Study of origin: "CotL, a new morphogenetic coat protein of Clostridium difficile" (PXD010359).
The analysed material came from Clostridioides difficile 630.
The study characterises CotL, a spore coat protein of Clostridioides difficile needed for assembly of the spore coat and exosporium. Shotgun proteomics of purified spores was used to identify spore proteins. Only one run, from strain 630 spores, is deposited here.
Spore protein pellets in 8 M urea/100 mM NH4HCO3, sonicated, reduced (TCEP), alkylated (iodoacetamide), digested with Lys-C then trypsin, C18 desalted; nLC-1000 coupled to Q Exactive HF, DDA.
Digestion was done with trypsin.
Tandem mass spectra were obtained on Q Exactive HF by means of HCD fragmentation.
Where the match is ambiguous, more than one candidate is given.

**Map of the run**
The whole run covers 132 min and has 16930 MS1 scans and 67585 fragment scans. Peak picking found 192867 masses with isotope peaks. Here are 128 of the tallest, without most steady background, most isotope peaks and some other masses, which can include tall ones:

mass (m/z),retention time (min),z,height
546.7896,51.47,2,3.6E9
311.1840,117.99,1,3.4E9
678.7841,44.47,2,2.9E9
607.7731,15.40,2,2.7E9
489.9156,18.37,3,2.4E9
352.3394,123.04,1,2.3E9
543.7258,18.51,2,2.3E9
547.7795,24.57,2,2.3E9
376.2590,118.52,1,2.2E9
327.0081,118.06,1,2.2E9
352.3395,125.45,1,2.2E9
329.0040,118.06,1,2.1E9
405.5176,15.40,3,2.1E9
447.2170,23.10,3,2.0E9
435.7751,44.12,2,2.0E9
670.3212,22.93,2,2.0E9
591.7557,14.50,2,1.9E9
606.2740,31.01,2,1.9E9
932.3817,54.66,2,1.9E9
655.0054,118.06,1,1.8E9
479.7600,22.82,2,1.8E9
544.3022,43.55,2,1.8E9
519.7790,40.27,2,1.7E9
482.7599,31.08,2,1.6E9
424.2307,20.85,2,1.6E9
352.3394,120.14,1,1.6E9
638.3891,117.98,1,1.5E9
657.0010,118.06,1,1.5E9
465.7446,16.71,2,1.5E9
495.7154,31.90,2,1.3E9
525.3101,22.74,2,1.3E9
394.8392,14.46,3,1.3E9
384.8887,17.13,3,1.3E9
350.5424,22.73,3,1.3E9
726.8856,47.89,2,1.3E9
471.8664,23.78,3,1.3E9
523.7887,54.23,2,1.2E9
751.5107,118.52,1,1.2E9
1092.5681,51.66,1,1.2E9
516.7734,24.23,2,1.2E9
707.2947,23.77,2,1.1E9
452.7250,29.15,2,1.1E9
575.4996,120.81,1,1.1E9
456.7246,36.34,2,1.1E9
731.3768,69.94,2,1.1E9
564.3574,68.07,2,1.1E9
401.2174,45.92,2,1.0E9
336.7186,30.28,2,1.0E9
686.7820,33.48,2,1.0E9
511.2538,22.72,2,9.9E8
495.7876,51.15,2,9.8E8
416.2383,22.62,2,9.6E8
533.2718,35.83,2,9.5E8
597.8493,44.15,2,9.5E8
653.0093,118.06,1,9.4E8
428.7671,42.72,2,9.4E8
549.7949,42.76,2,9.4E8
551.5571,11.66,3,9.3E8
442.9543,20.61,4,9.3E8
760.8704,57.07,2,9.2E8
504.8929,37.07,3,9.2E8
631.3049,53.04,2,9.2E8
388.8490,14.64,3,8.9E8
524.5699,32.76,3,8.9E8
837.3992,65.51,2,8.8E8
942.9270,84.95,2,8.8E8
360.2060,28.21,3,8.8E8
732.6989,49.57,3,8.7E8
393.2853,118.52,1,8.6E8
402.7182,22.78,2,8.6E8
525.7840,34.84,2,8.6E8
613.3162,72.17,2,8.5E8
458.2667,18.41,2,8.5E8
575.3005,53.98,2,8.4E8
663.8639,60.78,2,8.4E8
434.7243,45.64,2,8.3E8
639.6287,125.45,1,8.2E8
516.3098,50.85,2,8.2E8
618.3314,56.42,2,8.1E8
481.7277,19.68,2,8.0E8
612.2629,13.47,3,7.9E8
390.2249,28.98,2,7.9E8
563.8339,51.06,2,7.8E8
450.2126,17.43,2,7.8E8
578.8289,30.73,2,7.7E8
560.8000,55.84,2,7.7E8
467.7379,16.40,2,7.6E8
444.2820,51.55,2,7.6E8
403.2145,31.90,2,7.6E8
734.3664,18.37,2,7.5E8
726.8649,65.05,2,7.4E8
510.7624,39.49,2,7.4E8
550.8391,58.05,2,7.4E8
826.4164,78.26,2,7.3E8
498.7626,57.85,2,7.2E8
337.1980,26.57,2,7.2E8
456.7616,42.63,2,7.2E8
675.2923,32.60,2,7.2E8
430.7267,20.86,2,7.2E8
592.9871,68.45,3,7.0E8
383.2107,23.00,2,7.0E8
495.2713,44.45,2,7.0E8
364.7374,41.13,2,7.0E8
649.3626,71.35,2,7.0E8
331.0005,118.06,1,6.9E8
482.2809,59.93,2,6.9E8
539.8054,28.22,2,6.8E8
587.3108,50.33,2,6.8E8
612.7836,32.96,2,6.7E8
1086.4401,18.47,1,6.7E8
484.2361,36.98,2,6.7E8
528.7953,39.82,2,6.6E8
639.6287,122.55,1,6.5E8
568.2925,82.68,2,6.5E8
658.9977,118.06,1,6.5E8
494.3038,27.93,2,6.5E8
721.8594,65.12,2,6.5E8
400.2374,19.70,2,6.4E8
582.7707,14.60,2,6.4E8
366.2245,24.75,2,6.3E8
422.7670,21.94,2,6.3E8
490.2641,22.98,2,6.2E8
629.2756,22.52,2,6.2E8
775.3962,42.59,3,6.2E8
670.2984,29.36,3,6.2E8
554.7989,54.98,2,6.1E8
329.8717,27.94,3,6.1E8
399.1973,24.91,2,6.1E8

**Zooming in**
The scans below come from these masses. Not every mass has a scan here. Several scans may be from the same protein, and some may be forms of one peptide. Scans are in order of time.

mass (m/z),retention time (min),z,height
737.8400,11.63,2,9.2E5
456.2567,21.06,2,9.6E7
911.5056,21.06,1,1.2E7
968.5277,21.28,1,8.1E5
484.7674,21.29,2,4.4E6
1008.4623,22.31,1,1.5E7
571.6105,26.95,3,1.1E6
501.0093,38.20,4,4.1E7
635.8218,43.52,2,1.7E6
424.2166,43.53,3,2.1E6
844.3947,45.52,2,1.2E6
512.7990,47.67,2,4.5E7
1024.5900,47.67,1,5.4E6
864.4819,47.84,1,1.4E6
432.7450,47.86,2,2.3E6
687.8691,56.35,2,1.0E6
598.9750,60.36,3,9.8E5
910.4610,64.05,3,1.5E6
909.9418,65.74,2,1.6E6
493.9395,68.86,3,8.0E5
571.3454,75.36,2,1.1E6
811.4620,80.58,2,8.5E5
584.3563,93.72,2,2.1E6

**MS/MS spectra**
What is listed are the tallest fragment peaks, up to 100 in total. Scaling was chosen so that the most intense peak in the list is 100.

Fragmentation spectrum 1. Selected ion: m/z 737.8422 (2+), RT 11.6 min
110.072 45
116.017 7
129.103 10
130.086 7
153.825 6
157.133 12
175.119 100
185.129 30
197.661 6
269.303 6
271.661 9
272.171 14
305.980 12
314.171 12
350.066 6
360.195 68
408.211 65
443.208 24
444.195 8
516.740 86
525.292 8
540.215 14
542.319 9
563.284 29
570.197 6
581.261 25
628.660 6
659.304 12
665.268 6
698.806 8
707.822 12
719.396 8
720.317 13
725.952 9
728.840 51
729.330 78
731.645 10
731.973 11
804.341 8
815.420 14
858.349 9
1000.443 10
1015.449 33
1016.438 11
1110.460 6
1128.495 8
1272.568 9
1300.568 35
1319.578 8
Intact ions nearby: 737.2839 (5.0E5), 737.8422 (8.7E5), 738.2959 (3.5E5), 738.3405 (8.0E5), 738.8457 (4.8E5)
Best candidate: no reliable match

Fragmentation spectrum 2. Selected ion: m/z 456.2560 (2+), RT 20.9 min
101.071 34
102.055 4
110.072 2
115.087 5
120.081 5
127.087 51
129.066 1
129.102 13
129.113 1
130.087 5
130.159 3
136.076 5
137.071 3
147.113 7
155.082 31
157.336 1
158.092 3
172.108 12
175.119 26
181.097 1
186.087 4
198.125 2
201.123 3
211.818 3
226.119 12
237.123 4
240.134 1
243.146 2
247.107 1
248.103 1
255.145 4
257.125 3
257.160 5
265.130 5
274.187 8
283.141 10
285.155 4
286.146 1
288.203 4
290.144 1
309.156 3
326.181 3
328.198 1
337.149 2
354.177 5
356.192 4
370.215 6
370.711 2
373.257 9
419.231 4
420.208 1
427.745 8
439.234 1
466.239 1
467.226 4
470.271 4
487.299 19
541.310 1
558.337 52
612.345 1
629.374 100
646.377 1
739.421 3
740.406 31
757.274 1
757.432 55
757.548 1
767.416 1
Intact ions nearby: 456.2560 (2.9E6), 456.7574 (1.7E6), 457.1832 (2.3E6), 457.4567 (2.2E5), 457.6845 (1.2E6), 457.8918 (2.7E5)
Best candidate: GPQAANVVR
Probability: 99%
Other candidates: none close
Fragment matches:
y6: 629.374
y7: 757.432
y5: 558.337
a2: 127.087
Q immonium: 101.071
y7-NH3: 740.406
b2: 155.082
y1: 175.119
y4: 487.299
internal-PQ: 226.119
b3: 283.141
y3: 373.257
y2: 274.187
y8(2+): 427.745
b3-H2O: 265.130
y2-NH3: 257.160
b4: 354.177
y8-NH3(2+): 419.231
y4-NH3: 470.271
internal-AN: 186.087
a3: 255.145
internal-AANV: 356.192
internal-ANV: 285.155
a4: 326.181
b2-H2O: 137.071
internal-AAN: 257.125
y1-NH3: 158.092
b4-NH3: 337.149
internal-PQ-CO: 198.125
y5-NH3: 541.310
y6-NH3: 612.345
R immonium: 129.113

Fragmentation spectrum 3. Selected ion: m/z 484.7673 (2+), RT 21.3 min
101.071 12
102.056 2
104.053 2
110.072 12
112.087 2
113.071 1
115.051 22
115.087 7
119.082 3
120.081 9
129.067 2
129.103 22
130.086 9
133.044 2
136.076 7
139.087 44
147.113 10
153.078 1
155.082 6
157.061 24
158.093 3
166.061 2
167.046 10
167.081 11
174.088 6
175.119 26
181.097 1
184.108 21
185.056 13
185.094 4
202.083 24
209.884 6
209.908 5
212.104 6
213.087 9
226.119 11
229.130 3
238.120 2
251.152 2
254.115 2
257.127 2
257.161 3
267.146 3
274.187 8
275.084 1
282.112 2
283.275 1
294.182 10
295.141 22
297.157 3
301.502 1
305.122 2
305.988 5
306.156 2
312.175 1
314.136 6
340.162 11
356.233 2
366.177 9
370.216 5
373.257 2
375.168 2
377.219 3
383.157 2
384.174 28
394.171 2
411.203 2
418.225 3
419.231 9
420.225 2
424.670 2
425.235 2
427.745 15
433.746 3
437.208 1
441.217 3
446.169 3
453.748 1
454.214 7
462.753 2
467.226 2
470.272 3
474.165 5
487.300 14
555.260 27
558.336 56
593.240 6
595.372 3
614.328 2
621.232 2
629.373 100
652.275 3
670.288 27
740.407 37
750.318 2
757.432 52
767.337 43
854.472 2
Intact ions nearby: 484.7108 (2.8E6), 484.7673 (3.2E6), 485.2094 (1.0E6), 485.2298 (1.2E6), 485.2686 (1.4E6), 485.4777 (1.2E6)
Compared with scan 2, this peptide measures about 57.02 Da heavier. The peaks in common include that scan's y1, y2, y3, y4, y5, y6, y7 and y8(2+). Moved by the same mass: scan 2's b2 to 212.104, b3 to 340.162, b4 to 411.203.
Best candidate: [Carbamidomethyl]-GPQAANVVR
Probability: 90%
Other candidates: none close
Fragment matches:
y6: 629.373
y5: 558.336
y7: 757.432
y7-NH3: 740.407
y1: 175.119
b1: 115.051
a2: 184.108
y8(2+): 427.745
y4: 487.300
Q immonium: 101.071
internal-PQ: 226.119
b3: 340.162
y8-NH3(2+): 419.231
y2: 274.187
b2: 212.104
y2-NH3: 257.161
internal-PQA: 297.157
y1-NH3: 158.093
y4-NH3: 470.272
y3: 373.257
b4-NH3: 394.171
b4: 411.203
internal-AAN: 257.127
y3-NH3: 356.233
R-NH3 immonium: 112.087

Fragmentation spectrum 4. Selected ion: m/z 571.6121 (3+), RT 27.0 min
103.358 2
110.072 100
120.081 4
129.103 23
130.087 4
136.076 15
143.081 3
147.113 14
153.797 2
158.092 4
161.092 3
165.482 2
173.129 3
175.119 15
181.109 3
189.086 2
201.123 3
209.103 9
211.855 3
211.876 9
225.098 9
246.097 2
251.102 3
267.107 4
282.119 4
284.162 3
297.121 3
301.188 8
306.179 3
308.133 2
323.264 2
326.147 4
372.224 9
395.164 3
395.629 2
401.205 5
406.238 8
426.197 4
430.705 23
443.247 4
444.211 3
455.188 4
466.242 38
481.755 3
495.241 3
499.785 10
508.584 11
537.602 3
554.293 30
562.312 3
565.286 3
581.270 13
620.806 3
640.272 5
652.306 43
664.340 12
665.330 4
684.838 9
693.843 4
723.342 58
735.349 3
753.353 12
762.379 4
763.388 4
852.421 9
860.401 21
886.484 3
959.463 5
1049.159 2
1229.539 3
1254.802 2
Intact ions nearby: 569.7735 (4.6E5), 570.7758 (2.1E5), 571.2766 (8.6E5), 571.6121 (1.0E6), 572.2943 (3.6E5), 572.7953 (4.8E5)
Best candidate: TSHEQGLVHAADGYAR at M+1
Probability: 99%
Other candidates: none close
Fragment matches:
H immonium: 110.072
y7: 723.342
y6: 652.306
y4: 466.242
y8(2+): 430.705
y8: 860.401
y1: 175.119
Y immonium: 136.076
y5: 581.270
b7: 753.353
y14(3+): 508.584
b8: 852.421
internal-HA: 209.103
y13-H2O(2+): 684.838
internal-SH: 225.098
b6: 640.272
y9: 959.463
y1-NH3: 158.092
y13(2+): 693.843
internal-HE: 267.107
b3: 326.147
b4: 455.188
y14(2+): 762.379
internal-AA: 143.081
b9(2+): 495.241
y11(2+): 565.286
a2: 161.092
y12-NH3(2+): 620.806
b7-H2O: 735.349
internal-HA-CO: 181.109
b2: 189.086
b3-H2O: 308.133

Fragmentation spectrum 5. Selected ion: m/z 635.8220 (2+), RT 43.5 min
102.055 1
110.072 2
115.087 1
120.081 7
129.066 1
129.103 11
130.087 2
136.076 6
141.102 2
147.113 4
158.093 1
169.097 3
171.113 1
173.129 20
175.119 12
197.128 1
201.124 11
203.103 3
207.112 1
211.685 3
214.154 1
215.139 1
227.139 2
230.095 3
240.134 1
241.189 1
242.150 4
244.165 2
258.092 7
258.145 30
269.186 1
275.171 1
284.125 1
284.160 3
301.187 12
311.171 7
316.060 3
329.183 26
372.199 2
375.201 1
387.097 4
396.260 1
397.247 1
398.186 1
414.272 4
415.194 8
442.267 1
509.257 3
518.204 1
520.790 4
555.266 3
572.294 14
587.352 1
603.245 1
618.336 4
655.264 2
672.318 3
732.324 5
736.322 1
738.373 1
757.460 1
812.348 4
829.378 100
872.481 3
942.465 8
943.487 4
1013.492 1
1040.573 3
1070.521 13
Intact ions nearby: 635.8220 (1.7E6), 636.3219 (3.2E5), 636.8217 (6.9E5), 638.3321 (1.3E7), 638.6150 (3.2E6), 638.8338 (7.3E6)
Best candidate: SLGAIPC[Carbamidomethyl]PYHR
Probability: 99%
Other candidates: none close
Fragment matches:
y6: 829.378
b3: 258.145
b4: 329.183
a2: 173.129
y4: 572.294
y9: 1070.521
a4: 301.187
y1: 175.119
b2: 201.124
y6(2+): 415.194
y7: 942.465
internal-PC[Carbamidomethyl]: 258.092
b4-H2O: 311.171
Y immonium: 136.076
y5: 732.324
y6-NH3: 812.348
a5: 414.272
internal-LGA: 242.150
y4-NH3: 555.266
internal-PC[Carbamidomethyl]-CO: 230.095
H immonium: 110.072
internal-PC[Carbamidomethyl]PYH: 655.264
y8: 1013.492
b5: 442.267
b3-H2O: 240.134
internal-GA: 129.066
y1-NH3: 158.093
internal-LG: 171.113
internal-PC[Carbamidomethyl]PY: 518.204

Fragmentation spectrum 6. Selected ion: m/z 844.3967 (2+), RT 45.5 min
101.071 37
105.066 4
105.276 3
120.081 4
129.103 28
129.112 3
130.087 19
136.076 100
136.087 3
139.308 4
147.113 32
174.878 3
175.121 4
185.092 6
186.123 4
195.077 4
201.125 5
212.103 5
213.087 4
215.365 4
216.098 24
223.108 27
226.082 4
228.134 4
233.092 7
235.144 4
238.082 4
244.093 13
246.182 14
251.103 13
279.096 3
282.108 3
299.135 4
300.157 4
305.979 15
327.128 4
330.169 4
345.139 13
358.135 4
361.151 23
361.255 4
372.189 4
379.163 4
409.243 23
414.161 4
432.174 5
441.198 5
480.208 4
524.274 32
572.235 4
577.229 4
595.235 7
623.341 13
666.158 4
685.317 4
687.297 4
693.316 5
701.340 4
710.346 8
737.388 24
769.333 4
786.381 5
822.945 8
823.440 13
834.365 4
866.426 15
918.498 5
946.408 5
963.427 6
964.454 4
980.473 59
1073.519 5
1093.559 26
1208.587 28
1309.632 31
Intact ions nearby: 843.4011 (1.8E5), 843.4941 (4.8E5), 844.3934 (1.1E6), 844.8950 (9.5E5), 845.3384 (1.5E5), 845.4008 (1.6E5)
Best candidate: YSQTDINENVDYVK
Probability: 99%
Other candidates: none close
Fragment matches:
Y immonium: 136.076
y8: 980.473
Q immonium: 101.071
y1: 147.113
y4: 524.274
y11: 1309.632
y10: 1208.587
y1-H2O: 129.103
a2: 223.108
y9: 1093.559
internal-SQ: 216.098
y6: 737.388
b3-H2O: 361.151
y3: 409.243
y1-NH3: 130.087
y7: 866.426
y2: 246.182
y5: 623.341
b2: 251.103
internal-QTD: 345.139
internal-NE: 244.093
y12-H2O(2+): 710.346
b5: 595.235
b2-H2O: 233.092
internal-SQTD: 432.174
internal-NE-H2O: 226.082
internal-NEN: 358.135
internal-TDI: 330.169
internal-IN: 228.134
b4: 480.208
b5-H2O: 577.229
b3: 379.163
internal-DY: 279.096

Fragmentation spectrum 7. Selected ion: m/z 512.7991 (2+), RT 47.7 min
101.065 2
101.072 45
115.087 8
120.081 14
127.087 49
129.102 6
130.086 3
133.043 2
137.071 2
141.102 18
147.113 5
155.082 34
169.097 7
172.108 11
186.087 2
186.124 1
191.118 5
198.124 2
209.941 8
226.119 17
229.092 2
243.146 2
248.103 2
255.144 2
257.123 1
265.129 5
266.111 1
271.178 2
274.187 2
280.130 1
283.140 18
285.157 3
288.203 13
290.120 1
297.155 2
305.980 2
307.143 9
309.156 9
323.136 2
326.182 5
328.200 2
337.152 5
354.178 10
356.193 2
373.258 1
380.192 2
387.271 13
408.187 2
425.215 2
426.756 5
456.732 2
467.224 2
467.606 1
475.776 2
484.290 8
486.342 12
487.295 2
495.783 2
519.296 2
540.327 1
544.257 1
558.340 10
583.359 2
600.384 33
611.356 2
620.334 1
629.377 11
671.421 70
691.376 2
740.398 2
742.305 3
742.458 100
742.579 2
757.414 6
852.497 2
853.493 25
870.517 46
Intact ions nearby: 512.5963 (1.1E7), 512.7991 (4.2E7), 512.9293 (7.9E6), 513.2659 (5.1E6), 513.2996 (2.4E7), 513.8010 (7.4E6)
Against scan 2, this peptide measures about 113.09 Da heavier. The peaks in common include that scan's b2, b3 and b4. Shifted by that mass: scan 2's y1 to 288.203 (y2 here), y2 to 387.271 (y3 here), y3 to 486.342 (y4 here), y4 to 600.384 (y5 here), y5 to 671.421 (y6 here).
Best candidate: GPQAANVVRL
Probability: 99%
Other candidates: none close
Fragment matches:
y7: 742.458
y6: 671.421
a2: 127.087
y8: 870.517
Q immonium: 101.072
b2: 155.082
y5: 600.384
y8-NH3: 853.493
b3: 283.140
internal-PQ: 226.119
y2: 288.203
y3: 387.271
y4: 486.342
b4: 354.178
y9(2+): 484.290
b4-NH3: 337.152
a4: 326.182
b3-H2O: 265.129
internal-ANV: 285.157
internal-AANV: 356.193
y9-NH3(2+): 475.776
internal-AN: 186.087
a3: 255.144
internal-PQA: 297.155
b5-NH3: 408.187
y2-NH3: 271.178
internal-PQ-CO: 198.124
b5: 425.215
b2-H2O: 137.071
y5-NH3: 583.359
internal-AAN: 257.123
b3-NH3: 266.111

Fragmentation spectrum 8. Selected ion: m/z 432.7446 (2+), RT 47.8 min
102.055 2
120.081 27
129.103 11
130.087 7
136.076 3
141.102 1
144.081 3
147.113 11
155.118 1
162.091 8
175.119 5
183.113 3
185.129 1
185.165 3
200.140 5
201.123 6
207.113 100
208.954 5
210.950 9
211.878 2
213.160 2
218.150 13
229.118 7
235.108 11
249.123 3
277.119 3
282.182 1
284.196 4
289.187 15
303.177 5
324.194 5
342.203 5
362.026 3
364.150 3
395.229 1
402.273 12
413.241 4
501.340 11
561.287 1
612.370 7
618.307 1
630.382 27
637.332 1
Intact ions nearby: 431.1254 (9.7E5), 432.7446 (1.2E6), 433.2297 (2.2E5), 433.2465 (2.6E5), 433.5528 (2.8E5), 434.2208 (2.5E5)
Best candidate: SFEVLAAK
Probability: 98%
Other candidates: none close
Fragment matches:
a2: 207.113
y6: 630.382
F immonium: 120.081
y3: 289.187
y2: 218.150
y4: 402.273
y1-H2O: 129.103
y1: 147.113
b2: 235.108
y5: 501.340
y1-NH3: 130.087
y6-H2O: 612.370
internal-EV: 229.118
y2-NH3: 201.123
internal-EVL: 342.203
y2-H2O: 200.140
internal-EVL-H2O: 324.194
internal-VLA: 284.196
internal-EVLA: 413.241
internal-VL-CO: 185.165
internal-FE-CO: 249.123
b3: 364.150
internal-FE: 277.119
internal-VL: 213.160
E immonium: 102.055
internal-LA: 185.129

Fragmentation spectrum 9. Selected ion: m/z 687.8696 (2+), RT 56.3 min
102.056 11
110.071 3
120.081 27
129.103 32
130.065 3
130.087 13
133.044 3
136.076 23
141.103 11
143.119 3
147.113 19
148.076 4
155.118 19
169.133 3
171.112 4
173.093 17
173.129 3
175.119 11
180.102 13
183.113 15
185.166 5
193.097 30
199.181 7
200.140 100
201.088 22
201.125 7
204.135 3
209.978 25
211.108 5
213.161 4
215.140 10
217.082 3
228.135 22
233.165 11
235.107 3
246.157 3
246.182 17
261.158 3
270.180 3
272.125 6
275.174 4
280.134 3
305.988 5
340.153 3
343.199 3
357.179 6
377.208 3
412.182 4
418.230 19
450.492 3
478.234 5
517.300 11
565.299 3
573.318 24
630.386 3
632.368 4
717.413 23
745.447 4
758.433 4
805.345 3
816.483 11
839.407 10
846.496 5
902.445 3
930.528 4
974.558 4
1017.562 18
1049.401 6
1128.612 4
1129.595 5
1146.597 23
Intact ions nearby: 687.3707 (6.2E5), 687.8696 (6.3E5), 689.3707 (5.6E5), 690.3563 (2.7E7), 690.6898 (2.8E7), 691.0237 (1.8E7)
Best candidate: NIESNVSLVGDVK at M+1
Probability: 99%
Other candidates: none close
Fragment matches:
a2: 200.140
y1-H2O: 129.103
y7: 717.413
y11: 1146.597
b2: 228.135
y4: 418.230
y1: 147.113
y10: 1017.562
y2: 246.182
internal-SL-H2O: 183.113
y1-NH3: 130.087
y5: 517.300
E immonium: 102.056
y8: 816.483
internal-SL: 201.125
b3: 357.179
internal-VGD: 272.125
internal-LV-CO: 185.166
b2-NH3: 211.108
y9: 930.528
internal-LV: 213.161
internal-ES: 217.082
y6: 630.386
internal-SL-CO: 173.129
b3-NH3: 340.153
internal-LVG: 270.180
y3-H2O: 343.199

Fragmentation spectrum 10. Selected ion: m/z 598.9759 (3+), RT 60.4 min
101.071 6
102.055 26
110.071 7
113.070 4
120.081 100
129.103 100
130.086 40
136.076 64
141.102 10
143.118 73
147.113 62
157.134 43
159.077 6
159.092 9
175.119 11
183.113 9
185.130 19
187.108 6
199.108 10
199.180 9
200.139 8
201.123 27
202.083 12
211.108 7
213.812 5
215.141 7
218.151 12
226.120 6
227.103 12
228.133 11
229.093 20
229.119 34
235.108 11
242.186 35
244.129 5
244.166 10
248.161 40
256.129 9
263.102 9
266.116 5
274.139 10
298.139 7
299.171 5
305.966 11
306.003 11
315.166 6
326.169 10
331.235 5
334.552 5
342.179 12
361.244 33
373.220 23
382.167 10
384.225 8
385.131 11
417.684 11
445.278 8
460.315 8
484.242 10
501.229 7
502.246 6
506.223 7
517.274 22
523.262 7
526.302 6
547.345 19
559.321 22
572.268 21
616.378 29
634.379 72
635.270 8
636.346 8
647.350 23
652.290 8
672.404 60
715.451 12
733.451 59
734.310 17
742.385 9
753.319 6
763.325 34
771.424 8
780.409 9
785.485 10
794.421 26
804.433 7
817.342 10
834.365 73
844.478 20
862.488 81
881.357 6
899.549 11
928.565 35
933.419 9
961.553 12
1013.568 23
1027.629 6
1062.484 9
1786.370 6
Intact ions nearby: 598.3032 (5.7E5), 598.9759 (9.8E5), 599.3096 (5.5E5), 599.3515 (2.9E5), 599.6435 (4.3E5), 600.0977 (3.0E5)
Best candidate: DFKDEQAVEVSSVITK
Probability: 99%
Other candidates: none close
Fragment matches:
y1-H2O: 129.103
F immonium: 120.081
y8: 862.488
b7: 834.365
y6: 634.379
y1: 147.113
y7: 733.451
y2: 248.161
y1-NH3: 130.086
internal-VE: 229.119
b6: 763.325
y3: 361.244
internal-VE-CO: 201.123
E immonium: 102.055
b10-H2O(2+): 572.268
y8-H2O: 844.478
y5: 547.345
y9: 961.553
a2: 235.108
b7(2+): 417.684
b7-NH3: 817.342
b6(2+): 382.167
internal-VSS: 274.139
internal-VSS-H2O: 256.129
b2: 263.102
b9: 1062.484
b8: 933.419
y12-H2O(2+): 636.346
y4: 460.315
b5: 635.270
internal-IT: 215.141
b4: 506.223
internal-VE-H2O: 211.108
internal-KDEQ: 501.229
Q immonium: 101.071
internal-VS: 187.108
internal-QAV: 299.171
internal-KD: 244.129

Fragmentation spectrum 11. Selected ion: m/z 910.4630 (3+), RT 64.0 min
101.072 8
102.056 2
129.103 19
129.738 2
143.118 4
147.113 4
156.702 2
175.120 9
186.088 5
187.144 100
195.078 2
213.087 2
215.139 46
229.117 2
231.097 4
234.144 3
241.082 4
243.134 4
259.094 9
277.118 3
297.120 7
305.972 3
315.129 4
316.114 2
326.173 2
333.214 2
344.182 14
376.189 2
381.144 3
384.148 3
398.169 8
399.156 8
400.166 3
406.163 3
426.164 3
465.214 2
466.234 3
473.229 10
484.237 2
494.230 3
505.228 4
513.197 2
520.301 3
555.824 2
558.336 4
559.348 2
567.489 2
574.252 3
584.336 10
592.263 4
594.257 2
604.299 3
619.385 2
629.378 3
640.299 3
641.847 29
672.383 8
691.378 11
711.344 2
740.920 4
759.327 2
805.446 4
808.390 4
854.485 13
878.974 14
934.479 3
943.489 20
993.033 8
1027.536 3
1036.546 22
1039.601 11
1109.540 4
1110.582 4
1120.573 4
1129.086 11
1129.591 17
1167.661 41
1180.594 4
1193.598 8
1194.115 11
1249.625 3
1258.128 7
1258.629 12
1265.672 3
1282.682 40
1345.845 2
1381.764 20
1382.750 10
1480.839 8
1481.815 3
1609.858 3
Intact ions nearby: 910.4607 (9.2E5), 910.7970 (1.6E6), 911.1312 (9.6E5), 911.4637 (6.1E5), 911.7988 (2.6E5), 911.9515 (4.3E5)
Relative to scan 3, this peptide measures about 1760.85 Da heavier. Recurring here: that scan's y1, y5 and y6.
Best candidate: TLEEGQSVEFEVVDGAKGPQAANVVR
Probability: 99%
Other candidates: none close
Fragment matches:
a2: 187.144
b2: 215.139
y12: 1167.661
y13: 1282.682
y13(2+): 641.847
y20(2+): 1036.546
y18(2+): 943.489
y14: 1381.764
y22(2+)+i: 1129.591
b3: 344.182
y17(2+): 878.974
y8: 854.485
y24(2+)+i: 1258.629
y14(2+): 691.378
y22(2+): 1129.086
y10: 1039.601
b4: 473.229
y12(2+): 584.336
y1: 175.120
internal-EE: 259.094
y23(2+): 1193.598
y19(2+): 993.033
y15: 1480.839
Q immonium: 101.072
internal-EGQ-H2O: 297.120
y24(2+): 1258.128
internal-GQ: 186.088
internal-EGQ: 315.129
internal-EE-CO: 231.097
y15(2+): 740.920
y5: 558.336
y16(2+): 805.446
internal-LE: 243.134
internal-EE-H2O: 241.082
internal-VEFE: 505.228
y22-NH3(2+): 1120.573
y13-NH3: 1265.672
internal-EF: 277.118
internal-EFE: 406.163
y24-NH3(2+): 1249.625
y16: 1609.858
y20-H2O(2+): 1027.536
y10(2+): 520.301
b6-H2O: 640.299
y18-H2O(2+): 934.479
y6: 629.378
internal-VE: 229.117
internal-VEF: 376.189
internal-EEG: 316.114
b3-H2O: 326.173
E immonium: 102.056
y11(2+): 555.824

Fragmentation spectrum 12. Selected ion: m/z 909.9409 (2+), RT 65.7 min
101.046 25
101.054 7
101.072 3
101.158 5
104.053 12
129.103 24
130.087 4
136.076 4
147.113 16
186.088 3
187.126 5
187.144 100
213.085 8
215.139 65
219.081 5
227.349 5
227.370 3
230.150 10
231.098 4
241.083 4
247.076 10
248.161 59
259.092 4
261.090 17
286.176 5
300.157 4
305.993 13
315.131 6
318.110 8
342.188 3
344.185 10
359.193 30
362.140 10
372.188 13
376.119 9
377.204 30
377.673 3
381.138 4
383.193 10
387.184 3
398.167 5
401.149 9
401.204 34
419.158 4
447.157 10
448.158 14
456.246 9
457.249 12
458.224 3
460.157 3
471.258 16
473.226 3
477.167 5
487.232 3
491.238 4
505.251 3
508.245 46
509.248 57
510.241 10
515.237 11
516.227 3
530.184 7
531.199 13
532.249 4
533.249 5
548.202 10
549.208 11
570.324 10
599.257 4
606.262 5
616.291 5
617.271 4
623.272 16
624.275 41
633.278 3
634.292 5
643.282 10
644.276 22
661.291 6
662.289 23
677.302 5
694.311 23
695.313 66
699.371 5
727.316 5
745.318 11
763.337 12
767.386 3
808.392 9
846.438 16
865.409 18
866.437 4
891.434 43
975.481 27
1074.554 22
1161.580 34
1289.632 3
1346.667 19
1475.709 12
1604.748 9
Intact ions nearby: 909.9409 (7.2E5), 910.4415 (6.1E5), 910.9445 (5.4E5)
Compared with scan 11, this peptide measures about 910.50 Da lighter. The peaks in common include scan 11's b2, b3 and b4. Moved by the same mass: that scan's y13 to 372.188 (y4 here), y14 to 471.258 (y5 here), y16 to 699.371 (y7 here).
Best candidate: TLEEGQSVEFEVVD[Dehydrated]GAK
Probability: 85%
Other candidates: none close
Fragment matches:
a2: 187.144
b2: 215.139
y11: 1161.580
y9: 975.481
y1-H2O: 129.103
y10: 1074.554
y13: 1346.667
y8: 846.438
y5: 471.258
y1: 147.113
y4: 372.188
y14: 1475.709
b3: 344.185
y6: 570.324
y15: 1604.748
internal-EGQ: 315.131
y7: 699.371
y1-NH3: 130.087
b4: 473.226
y12: 1289.632
Q immonium: 101.072

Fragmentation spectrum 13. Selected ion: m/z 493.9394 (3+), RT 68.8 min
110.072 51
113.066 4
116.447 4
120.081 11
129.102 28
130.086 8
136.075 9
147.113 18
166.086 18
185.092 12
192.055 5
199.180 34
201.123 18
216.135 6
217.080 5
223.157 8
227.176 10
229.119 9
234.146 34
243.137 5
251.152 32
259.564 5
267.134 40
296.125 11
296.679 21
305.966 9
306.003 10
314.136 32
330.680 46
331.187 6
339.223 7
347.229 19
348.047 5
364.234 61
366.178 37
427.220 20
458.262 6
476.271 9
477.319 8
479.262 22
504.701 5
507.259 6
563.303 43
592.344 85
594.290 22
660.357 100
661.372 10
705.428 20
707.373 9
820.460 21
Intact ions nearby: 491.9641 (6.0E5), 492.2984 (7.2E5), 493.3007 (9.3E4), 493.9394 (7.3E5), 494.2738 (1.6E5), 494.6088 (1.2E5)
Best candidate: IIHIDIDPSEISK
Probability: 99%
Other candidates: none close
Fragment matches:
y6: 660.357
b5: 592.344
b3: 364.234
H immonium: 110.072
y6(2+): 330.680
y5: 563.303
internal-HID: 366.178
y2: 234.146
a2: 199.180
internal-IH: 251.152
internal-PSE: 314.136
y1-H2O: 129.102
internal-IHID: 479.262
b5(2+): 296.679
b7: 820.460
b6: 705.428
internal-PSEI: 427.220
y3: 347.229
internal-IS: 201.123
y1: 147.113
internal-PS: 185.092
internal-PSE-H2O: 296.125
b2: 227.176
y4: 476.271
internal-ID: 229.119
y1-NH3: 130.086
internal-IH-CO: 223.157
b4: 477.319
y2-H2O: 216.135
y4-H2O: 458.262
internal-SE: 217.080

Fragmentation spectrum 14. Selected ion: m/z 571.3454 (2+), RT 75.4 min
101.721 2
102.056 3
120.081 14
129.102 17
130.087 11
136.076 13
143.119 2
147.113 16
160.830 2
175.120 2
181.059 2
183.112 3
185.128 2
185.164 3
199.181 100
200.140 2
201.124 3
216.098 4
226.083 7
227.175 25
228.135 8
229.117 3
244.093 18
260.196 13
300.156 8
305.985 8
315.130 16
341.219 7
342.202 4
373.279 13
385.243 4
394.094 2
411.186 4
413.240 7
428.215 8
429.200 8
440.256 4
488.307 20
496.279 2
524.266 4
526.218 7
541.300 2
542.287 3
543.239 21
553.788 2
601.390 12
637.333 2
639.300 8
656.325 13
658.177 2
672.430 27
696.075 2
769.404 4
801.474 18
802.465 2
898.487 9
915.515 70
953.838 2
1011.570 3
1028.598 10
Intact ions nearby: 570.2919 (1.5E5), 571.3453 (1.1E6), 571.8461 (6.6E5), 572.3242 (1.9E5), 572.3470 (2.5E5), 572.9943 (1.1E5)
Best candidate: LLNEAIDIIK
Probability: 99%
Other candidates: none close
Fragment matches:
a2: 199.181
y8: 915.515
y6: 672.430
b2: 227.175
y4: 488.307
internal-NE: 244.093
y7: 801.474
y1-H2O: 129.102
y1: 147.113
internal-NEA: 315.130
y2: 260.196
y3: 373.279
y5: 601.390
y1-NH3: 130.087
y9: 1028.598
y8-NH3: 898.487
internal-LNEA: 428.215
internal-LN: 228.135
internal-AID: 300.156
internal-EAID: 429.200
internal-NE-H2O: 226.083
b3: 341.219
internal-AIDI: 413.240
b5-NH3: 524.266
internal-NE-CO: 216.098
b7: 769.404
internal-IDI: 342.202
internal-ID-CO: 201.124
internal-ID: 229.117
E immonium: 102.056
y9-NH3: 1011.570
internal-LN-CO: 200.140
b5: 541.300
internal-AI: 185.128

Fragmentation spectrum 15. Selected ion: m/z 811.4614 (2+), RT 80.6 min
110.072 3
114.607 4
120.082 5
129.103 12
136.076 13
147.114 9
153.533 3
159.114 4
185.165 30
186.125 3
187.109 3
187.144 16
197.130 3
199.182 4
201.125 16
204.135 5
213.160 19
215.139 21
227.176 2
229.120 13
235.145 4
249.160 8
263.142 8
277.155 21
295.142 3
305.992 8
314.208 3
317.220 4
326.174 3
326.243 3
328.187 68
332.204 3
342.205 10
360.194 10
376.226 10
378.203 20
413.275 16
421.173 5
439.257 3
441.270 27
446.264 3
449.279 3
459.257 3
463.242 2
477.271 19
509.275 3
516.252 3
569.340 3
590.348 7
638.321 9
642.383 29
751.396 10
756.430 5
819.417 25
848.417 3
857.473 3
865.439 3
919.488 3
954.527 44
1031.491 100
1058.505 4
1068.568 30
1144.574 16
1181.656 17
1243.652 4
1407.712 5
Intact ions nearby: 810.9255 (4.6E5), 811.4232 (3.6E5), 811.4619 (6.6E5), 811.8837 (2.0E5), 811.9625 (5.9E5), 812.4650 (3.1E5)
Best candidate: VIDIINPTNPVEIGK
Probability: 99%
Other candidates: none close
Fragment matches:
b3: 328.187
y9: 954.527
a2: 185.165
y10: 1068.568
y6: 642.383
b4: 441.270
b2: 213.160
y11: 1181.656
a4: 413.275
y1-H2O: 129.103
internal-IDI: 342.205
y1: 147.114
y2: 204.135
y7: 756.430
y3: 317.220
y2-NH3: 187.109
internal-PVEI: 439.257
internal-PVE: 326.174
internal-PTNPV: 509.275
y8: 857.473
y4: 446.264
y2-H2O: 186.125

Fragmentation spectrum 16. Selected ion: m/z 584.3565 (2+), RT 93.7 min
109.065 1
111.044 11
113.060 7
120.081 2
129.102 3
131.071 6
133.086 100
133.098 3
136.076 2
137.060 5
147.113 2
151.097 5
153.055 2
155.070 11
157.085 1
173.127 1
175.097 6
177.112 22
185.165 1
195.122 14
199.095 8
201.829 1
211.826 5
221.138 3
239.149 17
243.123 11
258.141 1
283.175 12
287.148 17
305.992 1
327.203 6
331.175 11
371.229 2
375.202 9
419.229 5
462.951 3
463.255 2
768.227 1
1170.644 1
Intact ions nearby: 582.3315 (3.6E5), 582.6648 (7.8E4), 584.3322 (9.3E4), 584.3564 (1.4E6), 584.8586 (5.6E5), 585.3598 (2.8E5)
Best candidate: unidentified

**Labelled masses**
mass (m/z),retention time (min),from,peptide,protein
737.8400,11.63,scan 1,not assigned,-
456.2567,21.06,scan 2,GPQAANVVR,cspB
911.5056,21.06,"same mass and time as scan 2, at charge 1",GPQAANVVR,cspB
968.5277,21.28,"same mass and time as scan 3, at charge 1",[Carbamidomethyl]-GPQAANVVR,cspB
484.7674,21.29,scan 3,[Carbamidomethyl]-GPQAANVVR,cspB
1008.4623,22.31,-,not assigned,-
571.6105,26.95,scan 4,TSHEQGLVHAADGYAR at M+1,ilvB
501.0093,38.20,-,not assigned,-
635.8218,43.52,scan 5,SLGAIPC[Carbamidomethyl]PYHR,celF
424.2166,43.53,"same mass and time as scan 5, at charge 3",SLGAIPC[Carbamidomethyl]PYHR,celF
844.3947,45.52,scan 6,YSQTDINENVDYVK,ilvB
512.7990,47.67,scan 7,GPQAANVVRL,cspB
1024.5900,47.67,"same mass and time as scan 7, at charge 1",GPQAANVVRL,cspB
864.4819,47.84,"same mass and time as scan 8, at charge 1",SFEVLAAK,celF
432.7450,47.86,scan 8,SFEVLAAK,celF
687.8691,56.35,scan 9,NIESNVSLVGDVK at M+1,ilvB
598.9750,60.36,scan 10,DFKDEQAVEVSSVITK,celF
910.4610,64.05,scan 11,TLEEGQSVEFEVVDGAKGPQAANVVR,cspB
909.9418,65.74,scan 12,TLEEGQSVEFEVVD[Dehydrated]GAK,cspB
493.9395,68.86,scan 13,IIHIDIDPSEISK,ilvB
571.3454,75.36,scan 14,LLNEAIDIIK,ilvB
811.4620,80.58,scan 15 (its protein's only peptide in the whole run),VIDIINPTNPVEIGK,LVIVD repeat protein (Q181P1) (rests on one peptide)
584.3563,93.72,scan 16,not assigned,-

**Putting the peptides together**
- Scans 2, 3, 7, 11 and 12: 4 peptides of Cold shock protein CspB (cspB, Q18BL9). These scans cover residues 40-66 of its 66 residues.
- Scans 4, 6, 9, 13 and 14: 5 peptides of Acetolactate synthase (ilvB, Q186C0). These scans cover residues 48-63, 202-211, 307-332 and 492-505 of its 564 residues.
- Scans 5, 8 and 10: 3 peptides of 6-phospho-beta-glucosidase (celF, Q183W7). These scans cover residues 246-256, 344-359 and 383-390 of its 436 residues.